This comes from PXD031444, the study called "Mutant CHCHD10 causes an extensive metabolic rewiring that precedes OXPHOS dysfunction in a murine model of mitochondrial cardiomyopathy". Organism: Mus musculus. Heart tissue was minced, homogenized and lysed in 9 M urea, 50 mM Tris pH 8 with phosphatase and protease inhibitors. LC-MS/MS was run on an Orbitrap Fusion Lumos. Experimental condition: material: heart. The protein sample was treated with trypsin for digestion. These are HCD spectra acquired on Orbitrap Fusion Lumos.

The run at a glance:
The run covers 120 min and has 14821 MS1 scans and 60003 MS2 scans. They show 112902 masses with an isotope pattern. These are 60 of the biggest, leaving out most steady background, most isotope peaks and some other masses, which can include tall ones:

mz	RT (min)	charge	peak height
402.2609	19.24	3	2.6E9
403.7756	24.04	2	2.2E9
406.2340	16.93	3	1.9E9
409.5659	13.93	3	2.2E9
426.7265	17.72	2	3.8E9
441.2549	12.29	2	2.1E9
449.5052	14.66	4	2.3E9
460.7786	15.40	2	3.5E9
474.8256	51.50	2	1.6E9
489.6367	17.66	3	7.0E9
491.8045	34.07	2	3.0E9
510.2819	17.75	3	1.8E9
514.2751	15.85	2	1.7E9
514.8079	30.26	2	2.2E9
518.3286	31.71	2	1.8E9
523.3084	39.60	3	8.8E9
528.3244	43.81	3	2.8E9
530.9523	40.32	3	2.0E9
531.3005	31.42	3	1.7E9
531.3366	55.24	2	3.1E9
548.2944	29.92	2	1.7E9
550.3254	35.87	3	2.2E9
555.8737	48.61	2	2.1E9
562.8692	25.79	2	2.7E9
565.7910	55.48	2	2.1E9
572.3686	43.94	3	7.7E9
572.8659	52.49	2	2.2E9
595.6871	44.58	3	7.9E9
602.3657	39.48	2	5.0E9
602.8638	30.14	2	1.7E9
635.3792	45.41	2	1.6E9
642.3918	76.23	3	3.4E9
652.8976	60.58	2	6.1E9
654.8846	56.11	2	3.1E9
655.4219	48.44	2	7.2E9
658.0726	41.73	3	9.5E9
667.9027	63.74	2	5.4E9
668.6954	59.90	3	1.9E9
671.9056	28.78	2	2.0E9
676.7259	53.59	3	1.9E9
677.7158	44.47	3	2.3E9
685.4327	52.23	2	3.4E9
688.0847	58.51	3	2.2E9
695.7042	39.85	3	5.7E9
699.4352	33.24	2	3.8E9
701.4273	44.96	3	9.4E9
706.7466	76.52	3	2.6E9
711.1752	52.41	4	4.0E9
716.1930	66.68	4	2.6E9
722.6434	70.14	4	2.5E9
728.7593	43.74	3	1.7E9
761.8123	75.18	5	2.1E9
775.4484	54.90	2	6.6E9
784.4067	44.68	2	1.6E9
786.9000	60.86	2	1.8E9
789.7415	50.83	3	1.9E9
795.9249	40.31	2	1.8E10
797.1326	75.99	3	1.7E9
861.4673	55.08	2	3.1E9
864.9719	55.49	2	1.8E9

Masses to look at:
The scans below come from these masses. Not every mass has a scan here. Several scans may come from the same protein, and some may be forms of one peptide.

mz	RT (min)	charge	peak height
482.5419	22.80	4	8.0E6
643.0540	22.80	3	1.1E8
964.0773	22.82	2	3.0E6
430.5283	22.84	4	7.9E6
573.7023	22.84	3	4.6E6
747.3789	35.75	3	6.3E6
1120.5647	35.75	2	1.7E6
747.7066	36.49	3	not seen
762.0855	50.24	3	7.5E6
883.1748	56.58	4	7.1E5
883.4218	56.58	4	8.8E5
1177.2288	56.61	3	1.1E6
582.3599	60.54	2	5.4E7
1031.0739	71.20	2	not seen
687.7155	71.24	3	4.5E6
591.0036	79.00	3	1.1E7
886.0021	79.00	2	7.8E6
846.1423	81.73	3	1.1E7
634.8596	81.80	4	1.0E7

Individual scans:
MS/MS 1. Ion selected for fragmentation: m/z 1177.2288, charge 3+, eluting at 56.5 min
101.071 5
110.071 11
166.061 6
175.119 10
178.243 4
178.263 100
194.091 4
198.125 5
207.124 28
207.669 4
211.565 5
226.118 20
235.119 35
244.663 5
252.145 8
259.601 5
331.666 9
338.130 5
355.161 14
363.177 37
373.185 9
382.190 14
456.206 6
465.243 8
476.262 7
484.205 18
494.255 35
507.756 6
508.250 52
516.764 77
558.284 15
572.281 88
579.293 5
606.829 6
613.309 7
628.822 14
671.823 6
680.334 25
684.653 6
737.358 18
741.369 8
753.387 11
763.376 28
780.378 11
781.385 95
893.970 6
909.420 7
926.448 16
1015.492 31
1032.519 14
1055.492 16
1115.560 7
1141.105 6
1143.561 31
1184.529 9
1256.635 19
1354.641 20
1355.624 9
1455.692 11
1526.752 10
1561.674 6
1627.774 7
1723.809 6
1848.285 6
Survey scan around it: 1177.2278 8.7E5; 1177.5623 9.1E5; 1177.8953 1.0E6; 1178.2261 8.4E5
Fragment annotation: 175.119 (y1) | 613.309 (y4) | 741.369 (y5) | 926.448 (y7) | 1055.492 (y8) | 1184.529 (y9) | 1354.641 (y11) | 1455.692 (y12) | 1627.774 (y14) | 465.243 (b1) | 579.293 (b2) | 680.334 (b3) | 781.385 (b4) | 1015.492 (b6) | 508.250 (b6²⁺) | 1143.561 (b7) | 572.281 (b7²⁺) | 1256.635 (b8) | 628.822 (b8²⁺) | 909.420 (y7-NH3) | 763.376 (b4-H2O) | 753.387 (a4) | 1115.560 (a7) | 198.125 (internal-PQ-CO) | 207.124 (internal-PH-CO) | 226.118 (internal-PQ) | 235.119 (internal-PH) | 355.161 (internal-PQE) | 363.177 (internal-PHQ) | 476.262 (internal-PHQI) | 484.205 (internal-PQEE) | 101.071 (imm(Q)) | 110.071 (imm(H))
ID: [TMTpro]-C[Carbamidomethyl]NTTPHQIPQEEYTATGLEENAQYQFR
Estimated confidence: 99%
Competing matches: -

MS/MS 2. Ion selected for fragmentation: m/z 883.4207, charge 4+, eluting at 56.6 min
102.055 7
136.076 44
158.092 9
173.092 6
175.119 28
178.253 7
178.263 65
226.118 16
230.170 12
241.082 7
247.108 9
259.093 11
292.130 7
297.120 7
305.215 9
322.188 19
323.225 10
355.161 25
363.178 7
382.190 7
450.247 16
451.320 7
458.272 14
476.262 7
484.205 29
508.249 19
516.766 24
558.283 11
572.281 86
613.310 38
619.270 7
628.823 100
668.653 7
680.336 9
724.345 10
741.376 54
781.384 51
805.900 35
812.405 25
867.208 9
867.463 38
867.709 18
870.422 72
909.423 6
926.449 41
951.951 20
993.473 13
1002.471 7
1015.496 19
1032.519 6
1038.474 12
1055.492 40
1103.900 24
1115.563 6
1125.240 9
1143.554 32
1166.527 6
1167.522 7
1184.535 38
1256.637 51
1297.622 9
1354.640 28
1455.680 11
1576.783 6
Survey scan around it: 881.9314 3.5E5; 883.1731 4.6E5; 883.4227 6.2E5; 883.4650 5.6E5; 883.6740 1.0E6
Fragment annotation: 175.119 (y1) | 322.188 (y2) | 450.247 (y3) | 613.310 (y4) | 812.405 (y6) | 926.449 (y7) | 1055.492 (y8) | 1184.535 (y9) | 1297.622 (y10) | 1354.640 (y11) | 1455.680 (y12) | 680.336 (b3) | 781.384 (b4) | 1015.496 (b6) | 508.249 (b6²⁺) | 1143.554 (b7) | 572.281 (b7²⁺) | 1256.637 (b8) | 628.823 (b8²⁺) | 805.900 (b11²⁺) | 870.422 (b12²⁺) | 951.951 (b13²⁺) | 1002.471 (b14²⁺) | 158.092 (y1-NH3) | 724.345 (y5-NH3) | 909.423 (y7-NH3) | 1038.474 (y8-NH3) | 1166.527 (y9-H2O) | 993.473 (b14-H2O²⁺) | 1115.563 (a7) | 173.092 (internal-TA) | 226.118 (internal-PQ) | 241.082 (internal-EE-H2O) | 259.093 (internal-EE) | 292.130 (internal-QY) | 355.161 (internal-PQE) | 363.178 (internal-PHQ) | 476.262 (internal-PHQI) | 484.205 (internal-PQEE) | 102.055 (imm(E)) | 136.076 (imm(Y)) | 305.215 (whole tag) | 1167.522 (y9-H2O M+1)
ID: [TMTpro]-C[Carbamidomethyl]NTTPHQIPQEEYTATGLEENAQYQFR picked at isotope +1
Estimated confidence: 99%
Competing matches: -

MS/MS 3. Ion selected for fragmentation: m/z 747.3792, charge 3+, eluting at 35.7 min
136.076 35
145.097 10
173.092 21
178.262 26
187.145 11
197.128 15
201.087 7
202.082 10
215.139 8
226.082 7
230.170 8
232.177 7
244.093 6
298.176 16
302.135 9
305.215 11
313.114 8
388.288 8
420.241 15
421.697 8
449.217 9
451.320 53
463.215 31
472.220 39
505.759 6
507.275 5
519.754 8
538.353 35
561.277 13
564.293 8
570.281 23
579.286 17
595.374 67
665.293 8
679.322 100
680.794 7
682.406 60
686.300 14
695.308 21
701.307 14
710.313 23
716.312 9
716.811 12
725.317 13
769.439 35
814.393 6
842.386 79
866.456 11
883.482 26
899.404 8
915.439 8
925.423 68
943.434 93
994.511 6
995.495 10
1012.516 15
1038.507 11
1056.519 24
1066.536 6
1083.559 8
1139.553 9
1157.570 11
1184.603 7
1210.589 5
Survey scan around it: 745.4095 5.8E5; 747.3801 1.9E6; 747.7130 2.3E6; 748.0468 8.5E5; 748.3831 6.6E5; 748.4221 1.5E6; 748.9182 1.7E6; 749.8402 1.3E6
Fragment annotation: 451.320 (y1) | 538.353 (y2) | 595.374 (y3) | 682.406 (y4) | 769.439 (y5) | 883.482 (y6) | 1012.516 (y7) | 1083.559 (y8) | 1184.603 (y9) | 420.241 (b1) | 507.275 (b2) | 564.293 (b3) | 679.322 (b4) | 842.386 (b5) | 943.434 (b6) | 1056.519 (b7) | 1157.570 (b8) | 866.456 (y6-NH3) | 994.511 (y7-H2O) | 995.495 (y7-NH3) | 1066.536 (y8-NH3) | 925.423 (b6-H2O) | 1038.507 (b7-H2O) | 1139.553 (b8-H2O) | 1210.589 (b9-H2O) | 814.393 (a5) | 915.439 (a6) | 145.097 (internal-TA-CO) | 173.092 (internal-TA) | 187.145 (internal-TI-CO) | 197.128 (internal-TI-H2O) | 201.087 (internal-AE) | 202.082 (internal-NS) | 215.139 (internal-TI) | 226.082 (internal-EN-H2O) | 244.093 (internal-EN) | 302.135 (internal-TAE) | 136.076 (imm(Y)) | 305.215 (whole tag)
ID: [TMTpro]-DSGDYTITAENSSGSK[TMTpro]
Estimated confidence: 99%
Competing matches: -

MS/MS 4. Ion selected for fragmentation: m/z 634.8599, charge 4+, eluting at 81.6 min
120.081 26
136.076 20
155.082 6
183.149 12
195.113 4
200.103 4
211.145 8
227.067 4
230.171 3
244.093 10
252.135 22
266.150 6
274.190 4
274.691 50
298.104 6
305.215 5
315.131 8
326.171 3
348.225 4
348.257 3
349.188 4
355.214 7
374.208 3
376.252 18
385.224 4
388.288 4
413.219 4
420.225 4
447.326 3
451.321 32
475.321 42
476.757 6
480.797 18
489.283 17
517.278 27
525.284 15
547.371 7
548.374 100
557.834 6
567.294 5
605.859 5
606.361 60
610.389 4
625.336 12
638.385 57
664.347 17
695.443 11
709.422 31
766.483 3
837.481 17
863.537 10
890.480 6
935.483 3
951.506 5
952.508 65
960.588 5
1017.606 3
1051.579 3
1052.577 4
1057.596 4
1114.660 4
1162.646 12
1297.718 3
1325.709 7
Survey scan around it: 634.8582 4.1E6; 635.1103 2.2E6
Fragment annotation: 451.321 (y1) | 548.374 (y2) | 274.691 (y2²⁺) | 695.443 (y3) | 348.225 (y3²⁺) | 766.483 (y4) | 863.537 (y5) | 960.588 (y6) | 480.797 (y6²⁺) | 1017.606 (y7) | 1114.660 (y8) | 557.834 (y8²⁺) | 606.361 (y9²⁺) | 376.252 (b1) | 475.321 (b2) | 638.385 (b3) | 709.422 (b4) | 837.481 (b5) | 952.508 (b6) | 1162.646 (b8) | 1325.709 (b9) | 935.483 (b6-NH3) | 348.257 (a1) | 447.326 (a2) | 610.389 (a3) | 1297.718 (a9) | 155.082 (internal-PG) | 183.149 (internal-PL-CO) | 195.113 (internal-PP) | 200.103 (internal-AQ) | 211.145 (internal-PL) | 244.093 (internal-QD) | 252.135 (internal-PPG) | 266.150 (internal-PPA) | 315.131 (internal-AQD) | 326.171 (internal-DPL) | 349.188 (internal-PPGP) | 374.208 (internal-PLY) | 413.219 (internal-PPAF) | 420.225 (internal-PGPPA) | 517.278 (internal-PPGPPA) | 567.294 (internal-PGPPAF) | 625.336 (internal-PLYPPG) | 120.081 (imm(F)) | 136.076 (imm(Y)) | 305.215 (whole tag)
ID: [TMTpro]-AVYAQDPLYPPGPPAFPK[TMTpro]
Estimated confidence: 99%
Competing matches: -

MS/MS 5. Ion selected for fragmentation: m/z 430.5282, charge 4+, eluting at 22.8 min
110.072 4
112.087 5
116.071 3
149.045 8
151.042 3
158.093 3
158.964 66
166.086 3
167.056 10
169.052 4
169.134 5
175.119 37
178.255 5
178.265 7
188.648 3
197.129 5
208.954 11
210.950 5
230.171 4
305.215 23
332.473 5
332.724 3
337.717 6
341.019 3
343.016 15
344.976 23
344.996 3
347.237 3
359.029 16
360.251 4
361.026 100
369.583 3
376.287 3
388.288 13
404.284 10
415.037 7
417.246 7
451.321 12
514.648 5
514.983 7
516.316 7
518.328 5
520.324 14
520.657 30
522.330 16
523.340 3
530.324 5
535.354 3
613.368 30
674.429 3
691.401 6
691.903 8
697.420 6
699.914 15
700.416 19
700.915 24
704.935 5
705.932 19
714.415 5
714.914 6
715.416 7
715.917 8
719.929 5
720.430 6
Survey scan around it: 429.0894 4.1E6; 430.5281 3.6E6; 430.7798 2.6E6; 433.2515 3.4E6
Fragment annotation: 175.119 (y1) | 417.246 (y3) | 516.316 (y4) | 613.368 (y5) | 523.340 (y6²⁺) | 404.284 (b1) | 518.328 (b2) | 674.429 (b3) | 337.717 (b3²⁺) | 369.583 (b4³⁺) | 158.093 (y1-NH3) | 376.287 (a1) | 112.087 (imm(R-NH3)) | 305.215 (whole tag)
ID: [TMTpro]-VNRK[TMTpro]PVIER
Estimated confidence: 99%
Competing matches: -

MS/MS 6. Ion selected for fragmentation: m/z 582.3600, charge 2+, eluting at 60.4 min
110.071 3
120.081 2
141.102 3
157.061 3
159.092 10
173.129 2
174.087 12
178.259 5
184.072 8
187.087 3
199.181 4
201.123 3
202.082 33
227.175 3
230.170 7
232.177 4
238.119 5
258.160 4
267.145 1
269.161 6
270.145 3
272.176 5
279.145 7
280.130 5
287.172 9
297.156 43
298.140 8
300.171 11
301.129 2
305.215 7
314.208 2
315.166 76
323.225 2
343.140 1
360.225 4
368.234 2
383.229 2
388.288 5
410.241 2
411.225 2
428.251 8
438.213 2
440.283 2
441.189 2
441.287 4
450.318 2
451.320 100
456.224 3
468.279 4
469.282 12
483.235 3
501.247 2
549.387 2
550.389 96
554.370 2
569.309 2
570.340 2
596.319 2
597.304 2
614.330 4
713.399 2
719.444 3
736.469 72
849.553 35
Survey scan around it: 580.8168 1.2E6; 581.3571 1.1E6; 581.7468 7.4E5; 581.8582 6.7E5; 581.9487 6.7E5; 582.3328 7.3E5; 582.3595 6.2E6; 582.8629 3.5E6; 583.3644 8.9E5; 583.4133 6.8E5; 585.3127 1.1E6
Fragment annotation: 451.320 (y1) | 550.389 (y2) | 736.469 (y3) | 849.553 (y4) | 202.082 (b2) | 315.166 (b3) | 428.251 (b4) | 614.330 (b5) | 713.399 (b6) | 719.444 (y3-NH3) | 184.072 (b2-H2O) | 297.156 (b3-H2O) | 298.140 (b3-NH3) | 410.241 (b4-H2O) | 411.225 (b4-NH3) | 596.319 (b5-H2O) | 597.304 (b5-NH3) | 174.087 (a2) | 287.172 (a3) | 173.129 (internal-SL-CO) | 199.181 (internal-LL-CO) | 201.123 (internal-SL) | 227.175 (internal-LL) | 272.176 (internal-LW-CO) | 300.171 (internal-LW) | 314.208 (internal-SLL) | 159.092 (imm(W)) | 305.215 (whole tag)
ID: NSLLWVK[TMTpro]
Estimated confidence: 50%
Competing matches: NSILWVK[TMTpro] (50%)

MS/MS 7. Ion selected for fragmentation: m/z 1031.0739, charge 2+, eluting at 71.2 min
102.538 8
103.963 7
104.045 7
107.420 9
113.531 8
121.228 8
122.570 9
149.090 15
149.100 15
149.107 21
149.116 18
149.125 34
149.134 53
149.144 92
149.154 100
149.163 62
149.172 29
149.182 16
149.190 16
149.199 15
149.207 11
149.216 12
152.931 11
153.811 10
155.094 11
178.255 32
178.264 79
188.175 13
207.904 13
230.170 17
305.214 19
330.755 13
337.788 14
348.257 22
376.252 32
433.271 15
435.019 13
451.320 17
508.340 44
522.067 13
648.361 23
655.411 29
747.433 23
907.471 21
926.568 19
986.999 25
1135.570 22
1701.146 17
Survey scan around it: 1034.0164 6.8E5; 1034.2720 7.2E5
Fragment annotation: 451.320 (y1) | 508.340 (y2) | 655.411 (y3) | 926.568 (y6) | 376.252 (b1) | 433.271 (b2) | 648.361 (b4) | 747.433 (b5) | 907.471 (b6) | 1135.570 (b8) | 348.257 (a1) | 305.214 (whole tag)
ID: [TMTpro]-AGTNVC[Carbamidomethyl]LDATVFGK[TMTpro]
Estimated confidence: 99%
Competing matches: -

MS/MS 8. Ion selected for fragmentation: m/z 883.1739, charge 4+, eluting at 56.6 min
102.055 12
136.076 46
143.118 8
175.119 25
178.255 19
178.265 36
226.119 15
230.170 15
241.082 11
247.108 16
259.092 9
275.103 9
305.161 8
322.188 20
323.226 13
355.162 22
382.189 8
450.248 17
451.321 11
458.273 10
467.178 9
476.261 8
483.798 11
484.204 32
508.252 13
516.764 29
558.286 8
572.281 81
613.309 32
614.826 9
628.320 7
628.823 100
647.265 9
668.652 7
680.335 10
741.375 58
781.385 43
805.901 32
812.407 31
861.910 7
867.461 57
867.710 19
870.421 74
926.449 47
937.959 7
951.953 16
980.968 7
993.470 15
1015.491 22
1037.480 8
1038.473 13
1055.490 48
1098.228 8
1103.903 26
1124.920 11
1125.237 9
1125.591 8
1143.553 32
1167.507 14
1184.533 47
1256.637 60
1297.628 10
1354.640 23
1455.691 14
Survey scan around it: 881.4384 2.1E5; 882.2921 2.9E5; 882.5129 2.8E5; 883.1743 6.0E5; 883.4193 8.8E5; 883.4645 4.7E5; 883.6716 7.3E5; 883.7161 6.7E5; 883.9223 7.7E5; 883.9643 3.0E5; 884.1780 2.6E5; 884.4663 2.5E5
The same neutral mass as scan 1, in a different charge state and at about the same time. Recurring here: that scan's y1, y4, y5, y7, y8, y9, y11 and y12.
Fragment annotation: 175.119 (y1) | 322.188 (y2) | 450.248 (y3) | 613.309 (y4) | 741.375 (y5) | 812.407 (y6) | 926.449 (y7) | 1055.490 (y8) | 1184.533 (y9) | 1297.628 (y10) | 1354.640 (y11) | 1455.691 (y12) | 680.335 (b3) | 781.385 (b4) | 1015.491 (b6) | 508.252 (b6²⁺) | 1143.553 (b7) | 572.281 (b7²⁺) | 1256.637 (b8) | 628.823 (b8²⁺) | 805.901 (b11²⁺) | 870.421 (b12²⁺) | 951.953 (b13²⁺) | 305.161 (y2-NH3) | 1037.480 (y8-H2O) | 1038.473 (y8-NH3) | 1167.507 (y9-NH3) | 861.910 (b12-NH3²⁺) | 993.470 (b14-H2O²⁺) | 226.119 (internal-PQ) | 241.082 (internal-EE-H2O) | 259.092 (internal-EE) | 355.162 (internal-PQE) | 476.261 (internal-PHQI) | 484.204 (internal-PQEE) | 647.265 (internal-PQEEY) | 102.055 (imm(E)) | 136.076 (imm(Y))
ID: [TMTpro]-C[Carbamidomethyl]NTTPHQIPQEEYTATGLEENAQYQFR
Estimated confidence: 99%
Competing matches: -

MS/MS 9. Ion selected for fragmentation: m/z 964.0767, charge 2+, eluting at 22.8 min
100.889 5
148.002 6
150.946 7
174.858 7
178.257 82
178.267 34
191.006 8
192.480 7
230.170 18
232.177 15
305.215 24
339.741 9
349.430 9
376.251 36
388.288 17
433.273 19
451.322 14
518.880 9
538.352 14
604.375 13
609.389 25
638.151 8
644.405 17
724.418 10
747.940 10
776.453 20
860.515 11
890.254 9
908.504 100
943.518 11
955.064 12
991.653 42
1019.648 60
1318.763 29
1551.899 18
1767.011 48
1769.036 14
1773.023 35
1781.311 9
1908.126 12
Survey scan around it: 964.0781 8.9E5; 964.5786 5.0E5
Fragment annotation: 451.322 (y1) | 538.352 (y2) | 609.389 (y3) | 724.418 (y4) | 908.504 (y6) | 747.940 (y9²⁺) | 1551.899 (y10) | 776.453 (y10²⁺) | 376.251 (b1) | 433.273 (b2) | 1019.648 (b5) | 1318.763 (b8) | 991.653 (a5) | 955.064 (precursor-H2O²⁺) | 644.405 (internal-GPGK[TMTpro]) | 305.215 (whole tag)
ID: [TMTpro]-AGPGK[TMTpro]PSDASK[TMTpro]
Estimated confidence: 99%
Competing matches: -

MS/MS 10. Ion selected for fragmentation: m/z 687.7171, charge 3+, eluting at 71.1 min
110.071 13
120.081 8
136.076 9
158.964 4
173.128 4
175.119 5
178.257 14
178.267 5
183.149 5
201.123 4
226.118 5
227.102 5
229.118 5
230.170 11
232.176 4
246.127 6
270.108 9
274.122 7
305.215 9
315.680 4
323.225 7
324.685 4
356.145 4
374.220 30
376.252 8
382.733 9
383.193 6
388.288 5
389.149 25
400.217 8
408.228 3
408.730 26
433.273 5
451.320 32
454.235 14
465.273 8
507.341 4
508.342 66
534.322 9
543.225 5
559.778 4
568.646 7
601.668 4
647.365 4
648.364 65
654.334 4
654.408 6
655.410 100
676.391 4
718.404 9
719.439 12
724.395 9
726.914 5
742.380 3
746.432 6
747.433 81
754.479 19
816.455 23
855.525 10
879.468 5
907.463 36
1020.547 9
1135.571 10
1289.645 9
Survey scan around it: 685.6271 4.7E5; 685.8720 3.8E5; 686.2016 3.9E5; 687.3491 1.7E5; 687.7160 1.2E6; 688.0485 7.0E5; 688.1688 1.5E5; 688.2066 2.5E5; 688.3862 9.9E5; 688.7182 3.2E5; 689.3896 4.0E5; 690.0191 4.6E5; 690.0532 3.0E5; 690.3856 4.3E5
The same neutral mass as scan 7, in a different charge state and at about the same time. Recurring here: scan 7's b2, b4, b5, b6, b8, y1, y2 and y3.
Fragment annotation: 451.320 (y1) | 508.342 (y2) | 655.410 (y3) | 754.479 (y4) | 855.525 (y5) | 376.252 (b1) | 433.273 (b2) | 534.322 (b3) | 648.364 (b4) | 747.433 (b5) | 907.463 (b6) | 1020.547 (b7) | 1135.571 (b8) | 1289.645 (b10-H2O) | 719.439 (a5) | 879.468 (a6) | 173.128 (internal-TV-CO) | 201.123 (internal-TV) | 229.118 (internal-LD) | 246.127 (internal-C[Carbamidomethyl]L-CO) | 274.122 (internal-C[Carbamidomethyl]L) | 389.149 (internal-C[Carbamidomethyl]LD) | 120.081 (imm(F)) | 305.215 (whole tag)
ID: [TMTpro]-AGTNVC[Carbamidomethyl]LDATVFGK[TMTpro]
Estimated confidence: 99%
Competing matches: -

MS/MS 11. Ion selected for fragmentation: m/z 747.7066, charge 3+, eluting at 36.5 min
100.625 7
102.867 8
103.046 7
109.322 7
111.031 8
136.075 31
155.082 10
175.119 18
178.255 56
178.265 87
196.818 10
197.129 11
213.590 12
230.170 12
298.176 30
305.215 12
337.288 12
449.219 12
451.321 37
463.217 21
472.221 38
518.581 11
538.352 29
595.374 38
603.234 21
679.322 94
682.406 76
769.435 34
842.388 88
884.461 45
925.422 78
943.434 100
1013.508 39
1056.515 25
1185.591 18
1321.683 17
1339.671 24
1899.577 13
Compared with scan 3, the neutral mass is about 0.98 Da heavier. The peaks in common include that scan's b5, b6, b7, y1, y2, y3, y4 and y5. Moved by the same mass: scan 3's y6 to 884.461, y7 to 1013.508, y9 to 1185.591.
Fragment annotation: 451.321 (y1) | 538.352 (y2) | 595.374 (y3) | 682.406 (y4) | 769.435 (y5) | 884.461 (y6) | 1013.508 (y7) | 1185.591 (y9) | 679.322 (b4) | 842.388 (b5) | 943.434 (b6) | 1056.515 (b7) | 925.422 (b6-H2O) | 136.075 (imm(Y)) | 305.215 (whole tag)
ID: [TMTpro]-DSGDYTITAEN[Deamidated]SSGSK[TMTpro]
Estimated confidence: 99%
Competing matches: -

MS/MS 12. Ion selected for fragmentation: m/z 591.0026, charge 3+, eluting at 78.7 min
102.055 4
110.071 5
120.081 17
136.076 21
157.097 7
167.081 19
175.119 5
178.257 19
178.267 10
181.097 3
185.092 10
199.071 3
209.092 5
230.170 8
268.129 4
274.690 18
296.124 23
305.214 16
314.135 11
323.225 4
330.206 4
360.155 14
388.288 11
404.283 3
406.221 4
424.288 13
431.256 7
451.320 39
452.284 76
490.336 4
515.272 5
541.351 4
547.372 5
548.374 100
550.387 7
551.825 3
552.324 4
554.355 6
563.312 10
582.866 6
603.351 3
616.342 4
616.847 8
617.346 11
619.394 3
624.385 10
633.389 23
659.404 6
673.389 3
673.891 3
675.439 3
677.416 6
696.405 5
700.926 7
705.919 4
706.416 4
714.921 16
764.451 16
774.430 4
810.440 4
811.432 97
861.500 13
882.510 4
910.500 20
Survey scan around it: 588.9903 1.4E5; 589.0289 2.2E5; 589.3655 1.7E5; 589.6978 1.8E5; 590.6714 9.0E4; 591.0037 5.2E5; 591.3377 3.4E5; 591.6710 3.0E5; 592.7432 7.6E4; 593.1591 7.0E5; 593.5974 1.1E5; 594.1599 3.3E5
Fragment annotation: 451.320 (y1) | 548.374 (y2) | 274.690 (y2²⁺) | 677.416 (y3) | 764.451 (y4) | 861.500 (y5) | 431.256 (y5²⁺) | 452.284 (b1) | 696.405 (b3) | 811.432 (b4) | 910.500 (b5) | 659.404 (y3-H2O) | 330.206 (y3-H2O²⁺) | 424.288 (a1) | 882.510 (a5) | 157.097 (internal-PS-CO) | 167.081 (internal-PS-H2O) | 185.092 (internal-PS) | 296.124 (internal-PSE-H2O) | 314.135 (internal-PSE) | 360.155 (internal-PFD) | 102.055 (imm(E)) | 120.081 (imm(F)) | 305.214 (whole tag)
ID: [TMTpro]-FPFDVPSEPK[TMTpro]
Estimated confidence: 99%
Competing matches: -

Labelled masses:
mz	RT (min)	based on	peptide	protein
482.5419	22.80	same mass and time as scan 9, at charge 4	[TMTpro]-AGPGK[TMTpro]PSDASK[TMTpro]	Ttn
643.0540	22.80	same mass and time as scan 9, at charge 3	[TMTpro]-AGPGK[TMTpro]PSDASK[TMTpro]	Ttn
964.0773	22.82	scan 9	[TMTpro]-AGPGK[TMTpro]PSDASK[TMTpro]	Ttn
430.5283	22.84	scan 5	[TMTpro]-VNRK[TMTpro]PVIER	Ttn
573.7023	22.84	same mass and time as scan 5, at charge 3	[TMTpro]-VNRK[TMTpro]PVIER	Ttn
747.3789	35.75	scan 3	[TMTpro]-DSGDYTITAENSSGSK[TMTpro]	Ttn
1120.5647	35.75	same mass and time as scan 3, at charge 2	[TMTpro]-DSGDYTITAENSSGSK[TMTpro]	Ttn
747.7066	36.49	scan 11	[TMTpro]-DSGDYTITAEN[Deamidated]SSGSK[TMTpro]	Ttn
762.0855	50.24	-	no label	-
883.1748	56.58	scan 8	[TMTpro]-C[Carbamidomethyl]NTTPHQIPQEEYTATGLEENAQYQFR	Ttn
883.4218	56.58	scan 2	[TMTpro]-C[Carbamidomethyl]NTTPHQIPQEEYTATGLEENAQYQFR picked at isotope +1	Ttn
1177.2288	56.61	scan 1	[TMTpro]-C[Carbamidomethyl]NTTPHQIPQEEYTATGLEENAQYQFR	Ttn
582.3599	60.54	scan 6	NSLLWVK[TMTpro] (I or L uncertain)	Ttn (or a close relative)
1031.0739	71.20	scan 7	[TMTpro]-AGTNVC[Carbamidomethyl]LDATVFGK[TMTpro]	Ttn
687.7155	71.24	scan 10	[TMTpro]-AGTNVC[Carbamidomethyl]LDATVFGK[TMTpro]	Ttn
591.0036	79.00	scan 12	[TMTpro]-FPFDVPSEPK[TMTpro]	Ttn
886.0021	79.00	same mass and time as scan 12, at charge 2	[TMTpro]-FPFDVPSEPK[TMTpro]	Ttn
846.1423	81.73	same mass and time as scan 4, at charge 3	[TMTpro]-AVYAQDPLYPPGPPAFPK[TMTpro]	Ttn
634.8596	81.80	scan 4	[TMTpro]-AVYAQDPLYPPGPPAFPK[TMTpro]	Ttn

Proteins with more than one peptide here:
- Scans 1, 2, 3, 4, 5, 6, 7, 8, 9, 10, 11 and 12: 8 peptides of Titin (Ttn, A2ASS6). These scans cover residues 20876-20885, 20923-20929, 21028-21054, 21098-21111, 21151-21166, 21326-21334 and 21357-21385 of its 35213 residues. 1 of the peptides could also come from a close relative.